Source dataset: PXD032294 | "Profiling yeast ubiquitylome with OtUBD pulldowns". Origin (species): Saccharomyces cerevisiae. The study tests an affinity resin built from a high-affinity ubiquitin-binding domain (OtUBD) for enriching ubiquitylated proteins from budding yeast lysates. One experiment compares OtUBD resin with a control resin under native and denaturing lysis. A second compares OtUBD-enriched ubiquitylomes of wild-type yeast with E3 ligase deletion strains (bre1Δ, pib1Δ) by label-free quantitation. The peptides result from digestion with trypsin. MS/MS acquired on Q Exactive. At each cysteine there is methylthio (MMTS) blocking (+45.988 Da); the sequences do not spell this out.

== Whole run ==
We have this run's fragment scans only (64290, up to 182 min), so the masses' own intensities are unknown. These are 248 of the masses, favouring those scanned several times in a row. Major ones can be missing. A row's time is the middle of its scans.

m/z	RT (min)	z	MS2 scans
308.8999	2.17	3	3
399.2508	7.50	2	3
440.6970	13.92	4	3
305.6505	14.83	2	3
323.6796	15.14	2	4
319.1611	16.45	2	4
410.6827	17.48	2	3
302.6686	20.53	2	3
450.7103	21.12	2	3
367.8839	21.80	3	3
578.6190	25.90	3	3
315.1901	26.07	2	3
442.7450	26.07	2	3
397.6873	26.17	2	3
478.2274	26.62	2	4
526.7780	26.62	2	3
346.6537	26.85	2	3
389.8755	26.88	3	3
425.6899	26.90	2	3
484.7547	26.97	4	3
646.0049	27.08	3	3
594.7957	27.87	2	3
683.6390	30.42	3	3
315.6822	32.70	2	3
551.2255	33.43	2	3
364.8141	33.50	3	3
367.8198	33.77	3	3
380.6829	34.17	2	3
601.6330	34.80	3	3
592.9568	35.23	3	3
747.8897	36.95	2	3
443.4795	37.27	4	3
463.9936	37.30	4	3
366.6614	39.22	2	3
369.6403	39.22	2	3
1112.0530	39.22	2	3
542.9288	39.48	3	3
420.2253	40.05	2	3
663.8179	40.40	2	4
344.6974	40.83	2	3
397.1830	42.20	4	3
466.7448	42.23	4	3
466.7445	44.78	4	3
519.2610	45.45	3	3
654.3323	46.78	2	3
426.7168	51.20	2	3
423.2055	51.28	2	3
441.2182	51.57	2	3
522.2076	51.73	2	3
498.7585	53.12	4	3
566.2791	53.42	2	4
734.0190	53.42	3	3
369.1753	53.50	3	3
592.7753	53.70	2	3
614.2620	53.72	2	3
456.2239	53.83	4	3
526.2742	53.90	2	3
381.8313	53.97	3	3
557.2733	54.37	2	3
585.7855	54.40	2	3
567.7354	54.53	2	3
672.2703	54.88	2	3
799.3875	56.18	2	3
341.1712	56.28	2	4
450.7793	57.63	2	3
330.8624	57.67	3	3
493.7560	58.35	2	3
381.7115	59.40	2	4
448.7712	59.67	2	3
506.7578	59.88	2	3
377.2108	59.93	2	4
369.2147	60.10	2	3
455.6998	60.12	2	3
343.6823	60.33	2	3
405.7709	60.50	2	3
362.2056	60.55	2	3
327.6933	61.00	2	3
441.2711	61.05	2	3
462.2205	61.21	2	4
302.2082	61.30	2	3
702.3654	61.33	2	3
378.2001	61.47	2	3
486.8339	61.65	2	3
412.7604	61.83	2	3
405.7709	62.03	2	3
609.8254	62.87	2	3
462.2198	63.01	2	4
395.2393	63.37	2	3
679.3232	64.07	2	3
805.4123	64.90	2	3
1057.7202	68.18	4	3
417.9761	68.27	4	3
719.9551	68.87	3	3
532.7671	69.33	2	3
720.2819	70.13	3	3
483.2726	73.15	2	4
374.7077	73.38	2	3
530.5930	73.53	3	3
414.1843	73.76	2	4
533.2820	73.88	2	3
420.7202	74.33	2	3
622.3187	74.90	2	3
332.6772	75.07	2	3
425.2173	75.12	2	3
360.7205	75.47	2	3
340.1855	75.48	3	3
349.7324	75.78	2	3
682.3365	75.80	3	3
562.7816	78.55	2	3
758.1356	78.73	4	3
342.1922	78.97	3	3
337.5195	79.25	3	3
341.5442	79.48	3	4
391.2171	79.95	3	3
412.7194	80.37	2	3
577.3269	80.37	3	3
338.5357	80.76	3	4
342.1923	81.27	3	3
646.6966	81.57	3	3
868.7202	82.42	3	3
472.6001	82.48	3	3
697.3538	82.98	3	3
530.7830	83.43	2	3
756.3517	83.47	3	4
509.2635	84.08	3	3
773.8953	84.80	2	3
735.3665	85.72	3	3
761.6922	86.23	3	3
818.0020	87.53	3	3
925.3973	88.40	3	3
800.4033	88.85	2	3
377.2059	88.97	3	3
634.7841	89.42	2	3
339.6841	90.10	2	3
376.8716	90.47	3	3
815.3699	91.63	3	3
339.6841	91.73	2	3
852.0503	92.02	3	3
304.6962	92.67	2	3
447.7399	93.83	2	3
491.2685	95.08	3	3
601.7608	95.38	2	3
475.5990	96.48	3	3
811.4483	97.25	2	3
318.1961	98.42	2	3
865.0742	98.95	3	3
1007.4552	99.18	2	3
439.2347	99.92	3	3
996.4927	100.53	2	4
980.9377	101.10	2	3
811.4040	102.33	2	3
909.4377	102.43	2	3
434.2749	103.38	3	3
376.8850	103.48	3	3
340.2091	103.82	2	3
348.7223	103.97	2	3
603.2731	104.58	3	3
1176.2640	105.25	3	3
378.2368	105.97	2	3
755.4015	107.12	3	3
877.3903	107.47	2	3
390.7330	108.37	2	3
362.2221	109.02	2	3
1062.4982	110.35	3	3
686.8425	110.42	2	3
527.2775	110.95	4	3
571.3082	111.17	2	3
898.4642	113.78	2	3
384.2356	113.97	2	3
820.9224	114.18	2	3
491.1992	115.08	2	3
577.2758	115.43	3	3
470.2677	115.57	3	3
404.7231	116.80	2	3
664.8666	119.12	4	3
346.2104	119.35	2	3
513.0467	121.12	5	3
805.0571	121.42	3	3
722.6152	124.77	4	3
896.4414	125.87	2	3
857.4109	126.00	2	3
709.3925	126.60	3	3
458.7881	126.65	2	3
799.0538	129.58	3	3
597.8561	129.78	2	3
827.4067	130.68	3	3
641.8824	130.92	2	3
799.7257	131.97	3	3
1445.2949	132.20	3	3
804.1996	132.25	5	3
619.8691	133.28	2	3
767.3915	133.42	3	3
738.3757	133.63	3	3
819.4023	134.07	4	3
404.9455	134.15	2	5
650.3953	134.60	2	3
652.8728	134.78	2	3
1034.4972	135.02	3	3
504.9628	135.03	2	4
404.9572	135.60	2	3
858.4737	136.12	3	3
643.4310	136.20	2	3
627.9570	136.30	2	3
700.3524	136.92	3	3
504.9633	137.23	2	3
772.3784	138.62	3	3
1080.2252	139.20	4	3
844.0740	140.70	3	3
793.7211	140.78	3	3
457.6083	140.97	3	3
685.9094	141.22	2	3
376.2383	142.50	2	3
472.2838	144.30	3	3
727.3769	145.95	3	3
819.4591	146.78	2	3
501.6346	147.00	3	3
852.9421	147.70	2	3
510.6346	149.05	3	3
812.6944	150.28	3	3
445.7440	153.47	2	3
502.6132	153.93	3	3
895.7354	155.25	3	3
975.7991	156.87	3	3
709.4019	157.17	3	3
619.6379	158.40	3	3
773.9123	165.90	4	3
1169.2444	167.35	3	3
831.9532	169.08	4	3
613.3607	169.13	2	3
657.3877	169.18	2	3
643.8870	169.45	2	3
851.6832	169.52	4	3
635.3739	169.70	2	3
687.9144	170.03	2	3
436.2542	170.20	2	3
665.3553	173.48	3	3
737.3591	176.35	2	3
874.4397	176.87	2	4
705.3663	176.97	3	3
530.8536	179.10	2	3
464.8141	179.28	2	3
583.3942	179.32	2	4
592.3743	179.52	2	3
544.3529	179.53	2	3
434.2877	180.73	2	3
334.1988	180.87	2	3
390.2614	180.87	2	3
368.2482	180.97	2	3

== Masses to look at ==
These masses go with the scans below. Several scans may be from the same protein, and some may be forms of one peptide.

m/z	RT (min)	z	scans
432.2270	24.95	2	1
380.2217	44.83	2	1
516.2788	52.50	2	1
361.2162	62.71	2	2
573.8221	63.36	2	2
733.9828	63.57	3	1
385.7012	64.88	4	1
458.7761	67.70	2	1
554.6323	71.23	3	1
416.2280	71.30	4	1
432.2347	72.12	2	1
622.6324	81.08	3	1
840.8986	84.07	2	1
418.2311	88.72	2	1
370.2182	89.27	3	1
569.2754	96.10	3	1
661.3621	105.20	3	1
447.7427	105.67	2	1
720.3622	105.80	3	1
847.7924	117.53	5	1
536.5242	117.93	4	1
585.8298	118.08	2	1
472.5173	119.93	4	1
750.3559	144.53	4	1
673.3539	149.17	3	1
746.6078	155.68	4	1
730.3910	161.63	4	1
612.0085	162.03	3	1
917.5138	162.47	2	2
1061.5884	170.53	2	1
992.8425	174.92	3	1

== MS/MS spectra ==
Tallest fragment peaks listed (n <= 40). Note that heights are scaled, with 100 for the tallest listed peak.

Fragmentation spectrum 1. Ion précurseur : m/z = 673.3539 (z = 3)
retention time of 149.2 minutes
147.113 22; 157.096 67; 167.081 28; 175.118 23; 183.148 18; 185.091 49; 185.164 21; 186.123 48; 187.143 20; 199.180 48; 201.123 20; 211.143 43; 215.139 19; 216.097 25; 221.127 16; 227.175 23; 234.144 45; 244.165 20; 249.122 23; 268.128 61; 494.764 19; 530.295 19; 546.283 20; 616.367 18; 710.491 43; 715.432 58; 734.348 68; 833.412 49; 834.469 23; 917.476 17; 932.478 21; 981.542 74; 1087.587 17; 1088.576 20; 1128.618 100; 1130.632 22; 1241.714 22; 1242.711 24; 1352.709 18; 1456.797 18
Peak assignments: 147.113 is y1, 157.096 is a2, 167.081 is b2-H2O, 185.091 is b2, 201.123 is int. LS, 216.097 is int. SQ, 221.127 is int. TF-CO, 234.144 is y2, 249.122 is int. TF, 268.128 is b3-H2O, 834.469 is y7, 917.476 is y15^2+, 981.542 is y8, 1128.618 is y9, 1241.714 is y10, 1242.711 is y10 isotope, 1456.797 is y12
Peptide call: PSTFESQLFFSRPFLSK (near certain)
Source protein: CTD kinase subunit beta (CTK2, P46962)

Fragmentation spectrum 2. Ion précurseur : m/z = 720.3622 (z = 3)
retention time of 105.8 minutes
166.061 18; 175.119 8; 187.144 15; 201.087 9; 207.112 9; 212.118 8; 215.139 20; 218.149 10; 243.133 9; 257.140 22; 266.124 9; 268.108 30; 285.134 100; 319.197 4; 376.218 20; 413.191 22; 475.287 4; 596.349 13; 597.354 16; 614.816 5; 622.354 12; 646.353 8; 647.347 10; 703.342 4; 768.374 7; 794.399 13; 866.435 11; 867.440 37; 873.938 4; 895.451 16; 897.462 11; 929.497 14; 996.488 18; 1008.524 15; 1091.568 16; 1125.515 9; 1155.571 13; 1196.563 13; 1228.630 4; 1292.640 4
Peak assignments: 187.144 is int. LT-CO, 215.139 is int. LT, 218.149 is y2, 257.140 is a2, 266.124 is int. HQ, 285.134 is b2, 319.197 is y3, 376.218 is y4, 413.191 is b3, 475.287 is y5, 622.354 is y6, 703.342 is b13-NH3^2+, 768.374 is b7, 794.399 is y8, 867.440 is b8, 873.938 is y17^2+, 895.451 is y9, 1008.524 is y10, 1091.568 is y11-CH4SO, 1155.571 is y11, 1228.630 is y12-CH4SO, 1292.640 is y12
Peptide call: FHQAGINVHM[+15.9949]LTGDFVGTAK (near certain)
Source protein: Sodium/potassium exporting P-type ATPase 1 (ENA1, P13587) (or a close relative)

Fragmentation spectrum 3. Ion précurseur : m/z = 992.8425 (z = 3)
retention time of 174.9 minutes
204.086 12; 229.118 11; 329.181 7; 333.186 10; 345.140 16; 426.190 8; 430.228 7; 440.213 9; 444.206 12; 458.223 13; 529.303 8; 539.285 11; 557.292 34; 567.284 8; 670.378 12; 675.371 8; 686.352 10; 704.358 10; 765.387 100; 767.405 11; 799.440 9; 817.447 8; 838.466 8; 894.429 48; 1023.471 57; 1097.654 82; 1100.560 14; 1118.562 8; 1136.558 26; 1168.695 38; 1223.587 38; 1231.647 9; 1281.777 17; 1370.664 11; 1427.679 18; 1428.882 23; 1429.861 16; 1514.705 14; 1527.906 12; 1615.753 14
Peak assignments: 229.118 is b2, 333.186 is y3, 539.285 is b9^2+, 567.284 is y5, 765.387 is y7, 894.429 is y8
Peptide call: DLTKLLYETALLTSGFSLDEPTSFASR as its M+1 isotope (toss-up)
Source protein: ATP-dependent molecular chaperone HSP82 (HSP82, P02829), if the peptide is right

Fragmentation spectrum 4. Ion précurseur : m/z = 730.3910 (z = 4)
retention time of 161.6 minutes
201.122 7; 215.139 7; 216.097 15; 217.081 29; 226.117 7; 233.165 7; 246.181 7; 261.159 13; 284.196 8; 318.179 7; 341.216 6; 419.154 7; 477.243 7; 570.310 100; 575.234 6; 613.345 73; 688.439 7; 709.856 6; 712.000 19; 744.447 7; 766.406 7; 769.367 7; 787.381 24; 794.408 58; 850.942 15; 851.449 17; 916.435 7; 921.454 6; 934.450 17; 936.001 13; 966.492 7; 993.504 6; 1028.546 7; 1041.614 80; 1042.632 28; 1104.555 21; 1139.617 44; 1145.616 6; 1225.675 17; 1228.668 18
Peak assignments: 217.081 is int. ES, 226.117 is b3-H2O, 233.165 is int. FL-CO, 246.181 is y2, 261.159 is int. FL, 284.196 is int. LGL, 318.179 is int. FLG, 341.216 is int. GLIG, 570.310 is y11^2+, 575.234 is b6, 769.367 is b8-H2O, 787.381 is b8, 794.408 is y15^2+, 916.435 is b9-H2O, 934.450 is b9, 936.001 is y18^2+, 1104.555 is b11, 1139.617 is y11
Peptide call: ATAESDLVFLGLIGIYDPPRNETAGAVK as its M+1 isotope (very likely)
Source protein: Sodium/potassium exporting P-type ATPase 1 (ENA1, P13587) (or a close relative)

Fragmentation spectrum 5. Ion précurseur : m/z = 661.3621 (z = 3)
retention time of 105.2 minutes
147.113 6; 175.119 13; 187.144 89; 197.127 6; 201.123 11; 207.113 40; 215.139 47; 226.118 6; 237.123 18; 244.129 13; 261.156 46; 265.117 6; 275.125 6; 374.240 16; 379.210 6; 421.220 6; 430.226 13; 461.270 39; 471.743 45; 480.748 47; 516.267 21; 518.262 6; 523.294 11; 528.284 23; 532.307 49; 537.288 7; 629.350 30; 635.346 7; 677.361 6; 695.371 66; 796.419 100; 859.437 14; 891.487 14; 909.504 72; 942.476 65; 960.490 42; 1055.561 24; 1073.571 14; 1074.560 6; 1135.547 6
Peak assignments: 147.113 is y1, 187.144 is int. IT-CO, 197.127 is int. IT-H2O, 201.123 is int. SL, 215.139 is int. IT, 237.123 is int. TY-CO, 244.129 is y2-NH3, 261.156 is y2, 265.117 is int. TY, 275.125 is int. HH, 374.240 is y3, 379.210 is b3, 421.220 is b7-H2O^2+, 430.226 is b7^2+, 461.270 is y4, 471.743 is b8-H2O^2+, 480.748 is b8^2+, 516.267 is b4, 528.284 is b9-H2O^2+, 532.307 is y5, 537.288 is b9^2+, 629.350 is b5, 635.346 is b11-H2O^2+, 677.361 is y12^2+, 695.371 is y6, 796.419 is y7, 859.437 is b7, 891.487 is y8-H2O, 909.504 is y8, 942.476 is b8-H2O, 960.490 is b8, 1055.561 is b9-H2O, 1073.571 is b9
Peptide call: IQHHITETILTYASLNK (near certain)
Source protein: Low-affinity phosphate transporter PHO91 (PHO91, P27514)

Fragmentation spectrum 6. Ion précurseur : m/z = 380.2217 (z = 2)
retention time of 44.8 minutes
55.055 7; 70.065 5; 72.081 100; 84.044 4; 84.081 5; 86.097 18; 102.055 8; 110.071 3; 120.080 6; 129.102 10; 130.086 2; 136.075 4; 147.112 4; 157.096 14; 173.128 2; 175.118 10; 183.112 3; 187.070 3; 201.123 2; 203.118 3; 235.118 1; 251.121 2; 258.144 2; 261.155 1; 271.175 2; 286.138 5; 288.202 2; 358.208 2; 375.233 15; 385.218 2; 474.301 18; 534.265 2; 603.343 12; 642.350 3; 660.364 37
Peak assignments: 72.081 is imm(V), 84.044 is imm(E-H2O), 86.097 is imm(L/I), 102.055 is imm(E), 129.102 is a2, 157.096 is b2, 173.128 is int. SI-CO, 175.118 is y1, 183.112 is int. SI-H2O, 187.070 is int. GE, 201.123 is int. SI, 258.144 is a3, 271.175 is y2-NH3, 286.138 is b3, 288.202 is y2, 358.208 is y3-NH3, 375.233 is y3, 474.301 is y4, 603.343 is y5, 642.350 is y6-H2O, 660.364 is y6
Peptide call: VGEVSIR (near certain)
Source protein: Oxalate--CoA ligase (PCS60, P38137)

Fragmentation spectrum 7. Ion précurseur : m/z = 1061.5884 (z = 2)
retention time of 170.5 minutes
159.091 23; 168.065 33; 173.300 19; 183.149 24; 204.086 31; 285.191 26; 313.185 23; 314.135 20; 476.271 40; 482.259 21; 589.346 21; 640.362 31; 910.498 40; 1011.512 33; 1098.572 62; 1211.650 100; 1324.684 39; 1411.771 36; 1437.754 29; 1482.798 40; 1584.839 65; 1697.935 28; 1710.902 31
Peak assignments: 285.191 is a4, 313.185 is b4, 476.271 is y4, 589.346 is y5, 640.362 is b7, 910.498 is y8, 1098.572 is y10, 1211.650 is y11, 1411.771 is y13, 1482.798 is y14, 1710.902 is y16
Peptide call: AAGLVDIATVLSTSAYLIESK (very likely)
Source protein: ATP phosphoribosyltransferase (HIS1, P00498)

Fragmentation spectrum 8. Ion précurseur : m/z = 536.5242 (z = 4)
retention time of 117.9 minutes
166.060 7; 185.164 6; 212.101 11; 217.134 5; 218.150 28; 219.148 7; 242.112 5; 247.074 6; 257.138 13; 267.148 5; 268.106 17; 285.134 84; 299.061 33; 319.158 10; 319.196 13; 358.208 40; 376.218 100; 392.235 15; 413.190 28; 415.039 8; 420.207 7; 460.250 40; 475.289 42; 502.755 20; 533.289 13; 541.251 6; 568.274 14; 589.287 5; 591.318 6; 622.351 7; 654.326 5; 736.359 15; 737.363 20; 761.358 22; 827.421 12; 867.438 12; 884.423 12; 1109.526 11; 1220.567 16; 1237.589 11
Compared with scan 2, this peptide measures about 16.00 Da lighter. Recurring here: scan 2's b2, b3, b8, y2, y3, y4, y5 and y6.
Peak assignments: 218.150 is y2, 257.138 is a2, 285.134 is b2, 319.158 is b6-NH3^2+, 319.196 is y3, 358.208 is y4-H2O, 376.218 is y4, 413.190 is b3, 475.289 is y5, 502.755 is b9^2+, 541.251 is b5, 568.274 is b10^2+, 622.351 is y6, 654.326 is b6, 736.359 is y14-H2O^2+, 761.358 is b14^2+, 867.438 is b8, 884.423 is b16^2+
Peptide call: FHQAGINVHMLTGDFVGTAK (near certain)
Source protein: Sodium/potassium exporting P-type ATPase 1 (ENA1, P13587) (or a close relative)

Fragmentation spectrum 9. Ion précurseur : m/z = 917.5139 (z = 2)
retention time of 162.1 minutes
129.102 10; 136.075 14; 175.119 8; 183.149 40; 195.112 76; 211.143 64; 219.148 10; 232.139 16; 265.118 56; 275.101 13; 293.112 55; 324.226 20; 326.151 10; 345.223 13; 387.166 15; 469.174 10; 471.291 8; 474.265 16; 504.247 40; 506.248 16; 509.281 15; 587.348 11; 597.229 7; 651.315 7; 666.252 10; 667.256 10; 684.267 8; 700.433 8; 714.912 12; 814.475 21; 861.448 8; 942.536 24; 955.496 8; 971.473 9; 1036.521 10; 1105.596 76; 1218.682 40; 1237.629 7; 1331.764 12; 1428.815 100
Peak assignments: 136.075 is imm(Y), 175.119 is y1, 183.149 is int. IP-CO, 211.143 is int. IP, 232.139 is y2, 265.118 is a2, 275.101 is b2-H2O, 293.112 is b2, 324.226 is int. IPL, 345.223 is y3, 474.265 is y4, 587.348 is y5, 700.433 is y6, 714.912 is y12^2+, 814.475 is y7, 942.536 is y8, 1105.596 is y9, 1218.682 is y10, 1331.764 is y11, 1428.815 is y12
Peptide call: EYIPLIYQNLLEIGR (very likely)
Source protein: Guanine nucleotide-binding protein alpha-2 subunit (GPA2, P10823)

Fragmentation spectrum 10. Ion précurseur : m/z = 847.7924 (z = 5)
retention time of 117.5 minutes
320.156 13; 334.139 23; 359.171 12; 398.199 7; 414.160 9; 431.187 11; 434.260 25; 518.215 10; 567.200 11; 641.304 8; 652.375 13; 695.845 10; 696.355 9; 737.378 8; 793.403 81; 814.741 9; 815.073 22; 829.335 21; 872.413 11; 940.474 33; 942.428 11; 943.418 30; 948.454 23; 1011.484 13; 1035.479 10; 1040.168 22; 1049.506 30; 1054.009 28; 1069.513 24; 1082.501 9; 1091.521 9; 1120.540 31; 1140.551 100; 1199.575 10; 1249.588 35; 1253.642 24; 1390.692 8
Peak assignments: 414.160 is b4-NH3, 431.187 is b4, 434.260 is y4, 518.215 is b5, 695.845 is y12^2+, 696.355 is y6, 793.403 is y7, 872.413 is y23^3+, 940.474 is y8, 1054.009 is y19^2+, 1069.513 is y9, 1082.501 is y29^3+, 1140.551 is y10, 1253.642 is y11, 1390.692 is y12
Peptide call: STNQSNENDQSSLSQHNEKPGSAQFEHIAEFPFDSTVK (very likely)
Source protein: Sodium/potassium exporting P-type ATPase 1 (ENA1, P13587) (or a close relative)

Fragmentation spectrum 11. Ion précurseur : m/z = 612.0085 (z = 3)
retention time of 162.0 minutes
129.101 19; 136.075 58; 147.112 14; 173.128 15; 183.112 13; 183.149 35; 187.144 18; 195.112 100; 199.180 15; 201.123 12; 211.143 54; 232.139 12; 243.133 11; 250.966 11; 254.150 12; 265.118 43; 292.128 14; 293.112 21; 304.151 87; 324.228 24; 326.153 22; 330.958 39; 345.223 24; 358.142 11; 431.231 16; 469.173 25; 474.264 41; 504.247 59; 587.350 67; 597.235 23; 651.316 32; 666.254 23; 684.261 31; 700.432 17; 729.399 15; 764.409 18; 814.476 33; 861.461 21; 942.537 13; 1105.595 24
Same neutral mass as scan 9, at another charge and at about the same time. Shared peaks include scan 9's y2, y3, y4, y5, y6, y7, y8 and y9.
Peak assignments: 136.075 is imm(Y), 232.139 is y2, 265.118 is a2, 293.112 is b2, 324.228 is int. IPL, 345.223 is y3, 474.264 is y4, 587.350 is y5, 700.432 is y6, 814.476 is y7, 942.537 is y8, 1105.595 is y9
Peptide call: EYIPLIYQNLLEIGR (near certain)
Source protein: Guanine nucleotide-binding protein alpha-2 subunit (GPA2, P10823)

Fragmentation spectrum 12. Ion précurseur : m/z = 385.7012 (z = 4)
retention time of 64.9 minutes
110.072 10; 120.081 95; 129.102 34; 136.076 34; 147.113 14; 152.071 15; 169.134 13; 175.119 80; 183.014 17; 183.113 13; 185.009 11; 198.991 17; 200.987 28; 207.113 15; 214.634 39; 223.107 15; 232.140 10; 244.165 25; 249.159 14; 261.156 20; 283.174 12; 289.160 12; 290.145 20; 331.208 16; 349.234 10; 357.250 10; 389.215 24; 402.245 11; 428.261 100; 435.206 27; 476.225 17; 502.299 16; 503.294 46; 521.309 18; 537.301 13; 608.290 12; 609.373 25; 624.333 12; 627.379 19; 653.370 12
Peak assignments: 110.072 is imm(H), 120.081 is imm(F), 175.119 is y1, 289.160 is y2, 402.245 is y3, 435.206 is b7^2+, 503.294 is y4, 608.290 is b5, 653.370 is y6-H2O
Peptide call: FHSHVFNPATINR (near certain)
Source protein: Low-affinity phosphate transporter PHO91 (PHO91, P27514)

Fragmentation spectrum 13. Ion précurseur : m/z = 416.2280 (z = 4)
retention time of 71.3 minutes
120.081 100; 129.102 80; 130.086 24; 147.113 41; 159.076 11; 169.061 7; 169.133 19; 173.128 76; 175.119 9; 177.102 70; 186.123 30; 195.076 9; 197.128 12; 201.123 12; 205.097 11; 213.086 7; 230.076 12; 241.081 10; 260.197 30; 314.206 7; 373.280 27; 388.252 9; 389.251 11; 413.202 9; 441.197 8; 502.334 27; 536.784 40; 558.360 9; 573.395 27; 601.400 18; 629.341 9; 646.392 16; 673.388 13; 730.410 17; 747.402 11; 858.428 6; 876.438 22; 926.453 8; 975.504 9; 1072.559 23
Peak assignments: 120.081 is imm(F), 129.102 is y1-H2O, 130.086 is y1-NH3, 147.113 is y1, 169.133 is int. PV-CO, 173.128 is int. SI-CO, 177.102 is a2, 186.123 is int. GK, 197.128 is int. PV, 201.123 is int. SI, 205.097 is b2, 413.202 is int. PVES, 536.784 is y9^2+, 629.341 is y11^2+, 747.402 is y6, 858.428 is y7-H2O, 876.438 is y7, 975.504 is y8, 1072.559 is y9
Peptide call: GFSIGKPVESDRLEK (near certain)
Source protein: Putative uncharacterized protein YHR045W (YHR045W, P38775)

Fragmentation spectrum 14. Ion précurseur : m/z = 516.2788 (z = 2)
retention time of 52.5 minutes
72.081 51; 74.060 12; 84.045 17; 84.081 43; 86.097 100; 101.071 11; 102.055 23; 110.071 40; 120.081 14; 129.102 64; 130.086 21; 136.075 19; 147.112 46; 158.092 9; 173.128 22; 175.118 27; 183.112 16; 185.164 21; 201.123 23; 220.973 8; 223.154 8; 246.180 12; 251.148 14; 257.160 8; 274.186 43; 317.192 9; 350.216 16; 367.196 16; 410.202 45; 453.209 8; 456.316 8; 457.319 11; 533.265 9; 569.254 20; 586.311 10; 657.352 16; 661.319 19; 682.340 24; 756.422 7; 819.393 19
Peak assignments: no assignments
Peptide call: no confident match

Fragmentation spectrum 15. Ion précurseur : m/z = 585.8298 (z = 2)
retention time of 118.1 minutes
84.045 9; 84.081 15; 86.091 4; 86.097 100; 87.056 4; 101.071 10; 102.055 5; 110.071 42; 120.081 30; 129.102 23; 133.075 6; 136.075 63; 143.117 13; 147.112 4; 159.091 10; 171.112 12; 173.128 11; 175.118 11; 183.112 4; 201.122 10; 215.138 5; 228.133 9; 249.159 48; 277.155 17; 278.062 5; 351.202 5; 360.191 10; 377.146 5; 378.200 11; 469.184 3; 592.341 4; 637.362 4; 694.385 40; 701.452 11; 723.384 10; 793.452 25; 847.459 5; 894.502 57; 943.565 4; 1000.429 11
Peak assignments: 86.097 is imm(L/I), 120.081 is imm(F), 136.075 is imm(Y), 173.128 is int. TV-CO, 175.118 is y1, 183.112 is int. TV-H2O, 201.122 is int. TV, 215.138 is int. LT, 249.159 is a2, 277.155 is b2, 360.191 is b3-H2O, 378.200 is b3, 637.362 is y5, 694.385 is y6, 793.452 is y7, 894.502 is y8
Peptide call: YLTVGTFITR (near certain)
Source protein: Low-affinity phosphate transporter PHO91 (PHO91, P27514)

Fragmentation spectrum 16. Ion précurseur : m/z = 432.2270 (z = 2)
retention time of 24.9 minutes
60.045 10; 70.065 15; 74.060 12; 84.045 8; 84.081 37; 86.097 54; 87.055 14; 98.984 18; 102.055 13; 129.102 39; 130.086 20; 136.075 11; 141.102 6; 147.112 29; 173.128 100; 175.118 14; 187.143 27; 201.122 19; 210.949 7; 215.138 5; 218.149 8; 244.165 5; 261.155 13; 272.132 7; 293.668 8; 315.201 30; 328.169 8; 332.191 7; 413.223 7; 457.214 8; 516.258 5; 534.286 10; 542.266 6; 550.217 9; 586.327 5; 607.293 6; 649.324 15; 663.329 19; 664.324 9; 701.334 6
Peak assignments: 60.045 is a1, 74.060 is imm(T), 84.045 is imm(E-H2O), 84.081 is imm(K-NH3), 86.097 is imm(L/I), 87.055 is imm(N), 102.055 is imm(E), 129.102 is y1-H2O, 130.086 is y1-NH3, 147.112 is y1, 173.128 is a2, 201.122 is b2, 261.155 is y2, 332.191 is y3, 534.286 is y5, 663.329 is y6
Peptide call: SLETTANK (near certain)
Source protein: Lipid droplet organization protein LDO45 (LDO45, P40218) (or a close relative)

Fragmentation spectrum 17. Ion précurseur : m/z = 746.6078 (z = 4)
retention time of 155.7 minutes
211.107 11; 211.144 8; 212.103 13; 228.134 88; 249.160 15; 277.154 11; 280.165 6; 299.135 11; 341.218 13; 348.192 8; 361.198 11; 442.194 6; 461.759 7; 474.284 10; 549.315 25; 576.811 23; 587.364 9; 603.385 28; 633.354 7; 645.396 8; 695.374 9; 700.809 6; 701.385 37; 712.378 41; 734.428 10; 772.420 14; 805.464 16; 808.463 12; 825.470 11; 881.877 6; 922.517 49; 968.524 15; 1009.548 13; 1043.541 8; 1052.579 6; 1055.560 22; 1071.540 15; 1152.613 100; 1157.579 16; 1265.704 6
Peak assignments: 211.107 is b2-H2O, 228.134 is int. GAV, 299.135 is int. PNS, 461.759 is y8^2+, 474.284 is y4-H2O, 549.315 is y5, 700.809 is b12^2+, 712.378 is y6, 825.470 is y7, 922.517 is y8, 1009.548 is y9
Peptide call: DLSHM[+15.9949]VGHFQTMFTNPNSPLYGAVFR as its M+1 isotope (toss-up) or DLSHMVGHFQTM[+15.9949]FTNPNSPLYGAVFR as its M+1 isotope (long shot)
These differ only in where the modification sits.
Source protein: Oxalate--CoA ligase (PCS60, P38137)

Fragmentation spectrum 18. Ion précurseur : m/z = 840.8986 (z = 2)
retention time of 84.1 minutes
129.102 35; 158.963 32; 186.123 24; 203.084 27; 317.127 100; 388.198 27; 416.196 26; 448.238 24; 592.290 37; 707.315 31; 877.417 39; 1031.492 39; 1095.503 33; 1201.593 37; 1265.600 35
Peak assignments: 129.102 is y1-H2O, 203.084 is b2, 317.127 is b3, 388.198 is a4, 416.196 is b4, 448.238 is y4, 592.290 is y6, 707.315 is y7, 877.417 is y9, 1031.492 is y11-CH4SO, 1095.503 is y11, 1265.600 is y13
Peptide call: MANVGIAM[+15.9949]GIN[+0.9840]GSDVSK (near certain)
Source protein: Sodium/potassium exporting P-type ATPase 1 (ENA1, P13587) (or a close relative)

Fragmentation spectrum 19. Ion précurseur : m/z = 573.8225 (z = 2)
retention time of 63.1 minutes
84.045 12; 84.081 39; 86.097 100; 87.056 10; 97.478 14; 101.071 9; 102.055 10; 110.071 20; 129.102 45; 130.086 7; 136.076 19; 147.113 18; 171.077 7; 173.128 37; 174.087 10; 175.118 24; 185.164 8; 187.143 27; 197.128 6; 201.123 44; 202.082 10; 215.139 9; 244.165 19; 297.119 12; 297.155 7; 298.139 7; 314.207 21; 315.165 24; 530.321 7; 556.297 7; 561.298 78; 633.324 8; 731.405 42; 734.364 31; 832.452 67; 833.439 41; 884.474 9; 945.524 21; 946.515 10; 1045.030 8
Peak assignments: 84.045 is imm(E-H2O), 84.081 is imm(K-NH3), 86.097 is imm(L/I), 101.071 is imm(Q), 102.055 is imm(E), 129.102 is y1-H2O, 130.086 is y1-NH3, 147.113 is y1, 173.128 is a2, 201.123 is b2, 314.207 is b3, 633.324 is y6, 734.364 is y7, 833.439 is y8, 946.515 is y9
Peptide call: SLLVTSAAQEK (near certain)
Source protein: Lipid droplet organization protein LDO45 (LDO45, P40218)
Further peaks fit a co-eluting peptide: NSLTGLPSTTR, charge 2, m/z 573.81; its peaks: 175.118 is y1, 202.082 is b2, 315.165 is b3, 561.298 is y5, 731.405 is y7, 832.452 is y8

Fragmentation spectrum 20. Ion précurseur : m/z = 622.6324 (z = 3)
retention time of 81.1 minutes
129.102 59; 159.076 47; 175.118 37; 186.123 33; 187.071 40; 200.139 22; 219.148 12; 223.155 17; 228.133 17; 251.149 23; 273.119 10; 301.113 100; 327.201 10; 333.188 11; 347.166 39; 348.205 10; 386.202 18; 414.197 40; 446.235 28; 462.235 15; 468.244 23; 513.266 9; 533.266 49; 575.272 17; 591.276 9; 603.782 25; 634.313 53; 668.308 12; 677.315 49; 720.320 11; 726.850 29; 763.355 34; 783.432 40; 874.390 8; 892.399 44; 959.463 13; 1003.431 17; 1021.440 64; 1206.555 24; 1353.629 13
Peak assignments: 159.076 is a2, 175.118 is y1, 186.123 is int. GK, 187.071 is b2, 200.139 is int. NL-CO, 228.133 is int. NL, 273.119 is a3, 301.113 is b3, 327.201 is int. NLV, 347.166 is y3, 386.202 is a4, 414.197 is b4, 446.235 is y4, 462.235 is int. FGKE, 513.266 is b5, 533.266 is y5, 575.272 is y10^2+, 603.782 is y11^2+, 634.313 is y6, 668.308 is y12-H2O^2+, 677.315 is y12^2+, 726.850 is y13^2+, 763.355 is y7, 874.390 is y8-H2O, 892.399 is y8, 1003.431 is y9-H2O, 1021.440 is y9, 1206.555 is y11, 1353.629 is y12
Peptide call: DANLVFGKEEETSVGDR (near certain)
Source protein: Sodium/potassium exporting P-type ATPase 1 (ENA1, P13587) (or a close relative)

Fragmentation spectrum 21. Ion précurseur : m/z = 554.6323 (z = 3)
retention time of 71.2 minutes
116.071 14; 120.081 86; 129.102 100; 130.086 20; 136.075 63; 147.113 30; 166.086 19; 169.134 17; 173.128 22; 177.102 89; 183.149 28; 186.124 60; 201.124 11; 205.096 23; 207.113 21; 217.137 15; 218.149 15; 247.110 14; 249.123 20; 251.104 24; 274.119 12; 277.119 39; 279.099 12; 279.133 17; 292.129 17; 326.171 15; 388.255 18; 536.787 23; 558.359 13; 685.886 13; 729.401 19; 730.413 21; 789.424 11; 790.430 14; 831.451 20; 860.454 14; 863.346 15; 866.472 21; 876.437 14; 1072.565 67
Same neutral mass as scan 13, at another charge and at about the same time. Recurring here: scan 13's b2, y1, y7, y9 and y9^2+.
Peak assignments: 120.081 is imm(F), 129.102 is y1-H2O, 130.086 is y1-NH3, 147.113 is y1, 177.102 is a2, 205.096 is b2, 274.119 is b3-H2O, 292.129 is b3, 326.171 is int. PVE, 536.787 is y9^2+, 685.886 is y12^2+, 729.401 is y13^2+, 831.451 is precursor^2+, 876.437 is y7, 1072.565 is y9
Peptide call: GFSIGKPVESDRLEK (very likely)
Source protein: Putative uncharacterized protein YHR045W (YHR045W, P38775)

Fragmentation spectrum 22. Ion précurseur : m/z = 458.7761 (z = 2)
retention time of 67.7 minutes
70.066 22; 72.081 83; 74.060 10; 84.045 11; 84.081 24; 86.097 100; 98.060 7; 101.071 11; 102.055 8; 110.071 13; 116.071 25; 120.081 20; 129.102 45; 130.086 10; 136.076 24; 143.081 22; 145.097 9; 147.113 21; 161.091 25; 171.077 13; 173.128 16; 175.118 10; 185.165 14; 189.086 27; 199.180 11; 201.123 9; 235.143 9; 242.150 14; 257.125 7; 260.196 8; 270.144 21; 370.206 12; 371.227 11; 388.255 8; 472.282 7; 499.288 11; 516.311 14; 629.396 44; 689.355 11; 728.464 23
Peak assignments: 72.081 is imm(V), 74.060 is imm(T), 84.045 is imm(Q-NH3), 84.081 is imm(K-NH3), 86.097 is imm(L/I), 101.071 is imm(Q), 129.102 is y1-H2O, 130.086 is y1-NH3, 147.113 is y1, 161.091 is a2, 171.077 is b2-H2O, 173.128 is int. TV-CO, 189.086 is b2, 201.123 is int. TV, 242.150 is int. LQ, 257.125 is int. QQ, 260.196 is y2, 270.144 is b3-H2O, 370.206 is int. LQQ, 371.227 is y3-NH3, 388.255 is y3, 499.288 is y4-NH3, 516.311 is y4, 629.396 is y5, 728.464 is y6
Peptide call: STVLQQLK (near certain)
Source protein: Guanine nucleotide-binding protein alpha-2 subunit (GPA2, P10823)

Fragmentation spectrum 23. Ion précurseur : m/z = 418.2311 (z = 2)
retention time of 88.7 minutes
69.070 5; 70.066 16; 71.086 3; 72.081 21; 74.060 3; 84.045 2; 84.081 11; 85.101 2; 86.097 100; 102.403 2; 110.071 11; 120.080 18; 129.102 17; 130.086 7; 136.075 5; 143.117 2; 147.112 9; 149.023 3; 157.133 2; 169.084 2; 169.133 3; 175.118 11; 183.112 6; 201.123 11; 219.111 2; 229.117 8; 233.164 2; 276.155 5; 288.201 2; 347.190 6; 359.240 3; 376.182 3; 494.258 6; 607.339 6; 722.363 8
Peak assignments: 84.045 is imm(E-H2O), 84.081 is imm(K-NH3), 86.097 is imm(L/I), 120.080 is imm(F), 129.102 is y1-H2O, 130.086 is y1-NH3, 147.112 is y1, 201.123 is a2, 219.111 is int. FA, 229.117 is b2, 276.155 is y2, 347.190 is y3, 376.182 is int. DLF, 494.258 is y4, 607.339 is y5, 722.363 is y6
Peptide call: IDLFAEK (near certain)
Source protein: Guanine nucleotide-binding protein alpha-2 subunit (GPA2, P10823)

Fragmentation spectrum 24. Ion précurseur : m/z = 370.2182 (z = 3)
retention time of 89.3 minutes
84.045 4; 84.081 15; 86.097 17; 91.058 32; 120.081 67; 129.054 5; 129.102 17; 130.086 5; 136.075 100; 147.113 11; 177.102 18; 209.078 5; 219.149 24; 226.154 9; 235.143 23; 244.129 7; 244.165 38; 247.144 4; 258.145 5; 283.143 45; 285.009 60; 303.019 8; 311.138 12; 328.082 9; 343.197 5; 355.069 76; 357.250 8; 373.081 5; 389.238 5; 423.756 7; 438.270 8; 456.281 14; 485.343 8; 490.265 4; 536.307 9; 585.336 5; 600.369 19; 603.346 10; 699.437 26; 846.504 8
Peak assignments: 84.081 is imm(K-NH3), 86.097 is imm(L/I), 120.081 is imm(F), 129.102 is y1-H2O, 130.086 is y1-NH3, 136.075 is imm(Y), 147.113 is y1, 219.149 is int. FV-CO, 226.154 is y2-H2O, 235.143 is a2, 244.129 is int. DK, 244.165 is y2, 247.144 is int. FV, 283.143 is int. YF-CO, 311.138 is int. YF, 343.197 is int. VDK, 357.250 is y3, 423.756 is y7^2+, 456.281 is int. VDKL, 485.343 is y4, 490.265 is int. FVDK, 600.369 is y5, 699.437 is y6, 846.504 is y7
Peptide call: VYFVDKLPK (near certain)
Source protein: Oxalate--CoA ligase (PCS60, P38137)

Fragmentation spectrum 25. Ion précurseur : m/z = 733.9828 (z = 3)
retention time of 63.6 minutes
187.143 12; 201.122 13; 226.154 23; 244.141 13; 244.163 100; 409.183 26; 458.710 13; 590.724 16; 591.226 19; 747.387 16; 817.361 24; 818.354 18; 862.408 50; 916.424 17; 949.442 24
Peak assignments: 201.122 is int. SI, 226.154 is y2-H2O, 244.163 is y2, 409.183 is b7^2+, 458.710 is b8^2+, 590.724 is b10^2+, 591.226 is b10^2+ isotope, 747.387 is y7, 817.361 is b7, 862.408 is y8, 916.424 is b8, 949.442 is y9
Peptide call: VGQHEHEVCDASDSTDSIPK (very likely)
Source protein: Trafficking protein particle complex III-specific subunit 85 (TRS85, P46944)

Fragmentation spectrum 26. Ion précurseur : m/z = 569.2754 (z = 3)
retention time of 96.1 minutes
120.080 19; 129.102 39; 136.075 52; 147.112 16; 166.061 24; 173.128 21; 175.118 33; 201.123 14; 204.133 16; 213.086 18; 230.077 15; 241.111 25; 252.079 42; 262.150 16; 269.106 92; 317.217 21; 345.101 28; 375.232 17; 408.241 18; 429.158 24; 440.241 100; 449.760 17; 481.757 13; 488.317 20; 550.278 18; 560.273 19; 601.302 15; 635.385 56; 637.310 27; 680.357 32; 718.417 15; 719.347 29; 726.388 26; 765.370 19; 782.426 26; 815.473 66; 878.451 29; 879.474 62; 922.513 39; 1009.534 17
Peak assignments: 120.080 is imm(F), 175.118 is y1, 241.111 is a2, 269.106 is b2, 429.158 is int. PDTD, 719.347 is y12^2+, 726.388 is y5, 922.513 is y7, 1009.534 is y8
Peptide call: MHPDTDSPVKEFFR (very likely)
Source protein: Sodium/potassium exporting P-type ATPase 1 (ENA1, P13587) (or a close relative)

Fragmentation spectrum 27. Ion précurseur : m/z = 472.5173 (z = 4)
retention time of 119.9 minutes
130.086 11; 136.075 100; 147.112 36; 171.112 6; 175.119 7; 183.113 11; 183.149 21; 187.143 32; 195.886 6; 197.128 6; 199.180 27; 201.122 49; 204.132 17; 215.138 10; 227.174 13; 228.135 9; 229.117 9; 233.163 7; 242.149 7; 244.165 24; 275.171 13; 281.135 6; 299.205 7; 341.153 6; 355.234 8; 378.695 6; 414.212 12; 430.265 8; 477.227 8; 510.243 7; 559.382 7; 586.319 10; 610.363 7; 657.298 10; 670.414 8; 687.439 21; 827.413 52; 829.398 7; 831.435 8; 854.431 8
Peak assignments: 130.086 is y1-NH3, 136.075 is imm(Y), 147.112 is y1, 171.112 is int. VA, 183.113 is int. VT-H2O, 201.122 is int. VT, 215.138 is y4-NH3^2+, 242.149 is int. IQ, 355.234 is int. IQL, 378.695 is b6^2+, 414.212 is b7^2+, 510.243 is b4, 559.382 is y5, 670.414 is y6-NH3, 687.439 is y6, 827.413 is b7
Peptide call: RHSEFVAYPIQLVVTK (very likely)
Source protein: ATP-dependent molecular chaperone HSP82 (HSP82, P02829)

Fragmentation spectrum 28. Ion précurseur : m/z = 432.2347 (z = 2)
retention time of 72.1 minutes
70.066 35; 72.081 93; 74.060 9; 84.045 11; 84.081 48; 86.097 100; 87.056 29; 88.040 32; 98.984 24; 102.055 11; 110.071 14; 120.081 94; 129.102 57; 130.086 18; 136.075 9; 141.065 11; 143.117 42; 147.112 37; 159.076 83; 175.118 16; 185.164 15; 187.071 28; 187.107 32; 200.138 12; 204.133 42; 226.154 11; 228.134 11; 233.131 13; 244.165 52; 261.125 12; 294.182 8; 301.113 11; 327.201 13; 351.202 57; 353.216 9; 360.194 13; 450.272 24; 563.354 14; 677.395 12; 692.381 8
Compared with scan 20, the neutral mass is about 1002.42 Da lighter. Recurring here: that scan's b2 and b3. Moved by the same mass: that scan's y11 to 204.133 (y2 here), y12 to 351.202 (y3 here).
Peak assignments: 72.081 is imm(V), 84.081 is imm(K-NH3), 86.097 is imm(L/I), 87.056 is imm(N), 88.040 is a1, 120.081 is imm(F), 129.102 is y1-H2O, 130.086 is y1-NH3, 147.112 is y1, 159.076 is a2, 187.071 is b2, 187.107 is y2-NH3, 200.138 is int. NL-CO, 204.133 is y2, 228.134 is int. NL, 301.113 is b3, 327.201 is int. NLV, 351.202 is y3, 450.272 is y4, 563.354 is y5, 677.395 is y6
Peptide call: DANLVFGK (near certain)
Source protein: Sodium/potassium exporting P-type ATPase 1 (ENA1, P13587) (or a close relative)

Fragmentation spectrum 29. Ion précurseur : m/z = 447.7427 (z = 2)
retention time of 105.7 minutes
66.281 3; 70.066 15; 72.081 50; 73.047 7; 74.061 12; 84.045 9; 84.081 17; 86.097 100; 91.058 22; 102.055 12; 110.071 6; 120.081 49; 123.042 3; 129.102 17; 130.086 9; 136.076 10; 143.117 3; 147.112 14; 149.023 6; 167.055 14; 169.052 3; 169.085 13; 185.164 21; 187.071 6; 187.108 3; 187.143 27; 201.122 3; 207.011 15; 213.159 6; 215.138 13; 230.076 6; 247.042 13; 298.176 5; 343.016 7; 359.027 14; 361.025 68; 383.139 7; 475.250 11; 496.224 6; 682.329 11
Peak assignments: 72.081 is imm(V), 84.081 is imm(K-NH3), 86.097 is imm(L/I), 129.102 is y1-H2O, 130.086 is y1-NH3, 147.112 is y1, 185.164 is a2, 213.159 is b2, 383.139 is y3, 496.224 is y4, 682.329 is y6
Peptide call: VLSVLSCK (very likely)
Source protein: Ethanolamine-phosphate cytidylyltransferase (ECT1, P33412)

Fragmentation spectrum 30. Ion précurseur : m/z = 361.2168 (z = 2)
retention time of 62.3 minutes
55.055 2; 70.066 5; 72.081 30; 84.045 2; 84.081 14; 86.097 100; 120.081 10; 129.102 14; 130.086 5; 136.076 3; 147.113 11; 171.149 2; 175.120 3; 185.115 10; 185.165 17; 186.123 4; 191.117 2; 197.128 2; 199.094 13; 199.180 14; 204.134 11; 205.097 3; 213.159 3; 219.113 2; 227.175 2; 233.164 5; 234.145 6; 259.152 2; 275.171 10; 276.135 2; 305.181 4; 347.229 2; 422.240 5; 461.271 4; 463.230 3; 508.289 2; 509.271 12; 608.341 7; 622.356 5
Peak assignments: 72.081 is imm(V), 84.081 is imm(K-NH3), 86.097 is imm(L/I), 120.081 is imm(F), 129.102 is y1-H2O, 130.086 is y1-NH3, 147.113 is y1, 185.165 is a2, 191.117 is int. FA-CO, 205.097 is int. GF, 213.159 is b2, 219.113 is int. FA, 234.145 is y2, 276.135 is int. GFA, 305.181 is y3, 509.271 is y5, 622.356 is y6
Peptide call: VLGFASK (near certain)
Source protein: Sodium/potassium exporting P-type ATPase 1 (ENA1, P13587) (or a close relative)

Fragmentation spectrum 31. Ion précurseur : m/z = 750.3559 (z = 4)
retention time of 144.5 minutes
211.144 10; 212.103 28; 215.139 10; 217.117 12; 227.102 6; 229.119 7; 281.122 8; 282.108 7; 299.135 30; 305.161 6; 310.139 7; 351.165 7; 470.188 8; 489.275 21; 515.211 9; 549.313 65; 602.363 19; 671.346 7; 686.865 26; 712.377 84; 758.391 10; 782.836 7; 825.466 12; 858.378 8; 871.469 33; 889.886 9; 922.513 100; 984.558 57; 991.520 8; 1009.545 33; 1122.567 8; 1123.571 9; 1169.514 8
Peak assignments: 211.144 is int. PL, 212.103 is int. NP, 229.119 is b2, 281.122 is int. PNS-H2O, 299.135 is int. PNS, 305.161 is y2-NH3, 549.313 is y5, 712.377 is y6, 825.466 is y7, 889.886 is b15^2+, 922.513 is y8, 1009.545 is y9
Peptide call: DLSHM[+15.9949]VGHFQTM[+15.9949]FTNPNSPLYGAVFR (very likely)
Source protein: Oxalate--CoA ligase (PCS60, P38137)

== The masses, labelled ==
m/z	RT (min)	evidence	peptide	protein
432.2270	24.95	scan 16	SLETTANK	LDO45 (or a close relative)
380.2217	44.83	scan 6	VGEVSIR	PCS60
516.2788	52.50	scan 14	unknown	-
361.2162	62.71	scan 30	VLGFASK	ENA1 (or a close relative)
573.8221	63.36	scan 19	SLLVTSAAQEK	LDO45
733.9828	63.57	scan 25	VGQHEHEVCDASDSTDSIPK	TRS85
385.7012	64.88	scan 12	FHSHVFNPATINR	PHO91
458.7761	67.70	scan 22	STVLQQLK	GPA2
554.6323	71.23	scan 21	GFSIGKPVESDRLEK	YHR045W
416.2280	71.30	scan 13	GFSIGKPVESDRLEK	YHR045W
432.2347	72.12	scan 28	DANLVFGK	ENA1 (or a close relative)
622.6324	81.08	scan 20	DANLVFGKEEETSVGDR	ENA1 (or a close relative)
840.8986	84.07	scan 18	MANVGIAM[+15.9949]GIN[+0.9840]GSDVSK	ENA1 (or a close relative)
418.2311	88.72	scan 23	IDLFAEK	GPA2
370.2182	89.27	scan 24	VYFVDKLPK	PCS60
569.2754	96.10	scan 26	MHPDTDSPVKEFFR	ENA1 (or a close relative)
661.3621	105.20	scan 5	IQHHITETILTYASLNK	PHO91
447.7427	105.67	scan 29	VLSVLSCK	ECT1
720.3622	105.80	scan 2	FHQAGINVHM[+15.9949]LTGDFVGTAK	ENA1 (or a close relative)
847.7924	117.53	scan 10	STNQSNENDQSSLSQHNEKPGSAQFEHIAEFPFDSTVK	ENA1 (or a close relative)
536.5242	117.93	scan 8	FHQAGINVHMLTGDFVGTAK	ENA1 (or a close relative)
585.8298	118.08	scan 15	YLTVGTFITR	PHO91
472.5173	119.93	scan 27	RHSEFVAYPIQLVVTK	HSP82
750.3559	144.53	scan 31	DLSHM[+15.9949]VGHFQTM[+15.9949]FTNPNSPLYGAVFR	PCS60
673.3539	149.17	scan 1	PSTFESQLFFSRPFLSK	CTK2
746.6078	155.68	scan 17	DLSHM[+15.9949]VGHFQTMFTNPNSPLYGAVFR as its M+1 isotope (site uncertain)	PCS60
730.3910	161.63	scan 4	ATAESDLVFLGLIGIYDPPRNETAGAVK as its M+1 isotope	ENA1 (or a close relative)
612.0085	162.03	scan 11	EYIPLIYQNLLEIGR	GPA2
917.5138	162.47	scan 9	EYIPLIYQNLLEIGR	GPA2
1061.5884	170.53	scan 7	AAGLVDIATVLSTSAYLIESK	HIS1
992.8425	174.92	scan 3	DLTKLLYETALLTSGFSLDEPTSFASR as its M+1 isotope (uncertain)	HSP82, if the peptide is right

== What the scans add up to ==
- Scans 2, 4, 8, 10, 18, 20, 26, 28 and 30: 8 peptides of Sodium/potassium exporting P-type ATPase 1 (ENA1, P13587). These scans cover residues 189-205, 505-542, 607-613, 633-660, 662-681, 767-783 and 971-984 of its 1091 residues. Each could also come from a close relative.
- Scans 5, 12 and 15: 3 peptides of Low-affinity phosphate transporter PHO91 (PHO91, P27514). These scans cover residues 260-289 and 860-869 of its 894 residues.
- Scans 6, 17, 24 and 31: 3 peptides of Oxalate--CoA ligase (PCS60, P38137). These scans cover residues 36-61, 381-387 and 510-518 of its 543 residues.
- Scans 9, 11, 22 and 23: 3 peptides of Guanine nucleotide-binding protein alpha-2 subunit (GPA2, P10823). These scans cover residues 137-144, 158-172 and 367-373 of its 449 residues.
- Scans 16 and 19: 2 peptides of Lipid droplet organization protein LDO45 (LDO45, P40218). These scans cover residues 14-24 and 397-404 of its 412 residues. 1 of the peptides could also come from a close relative.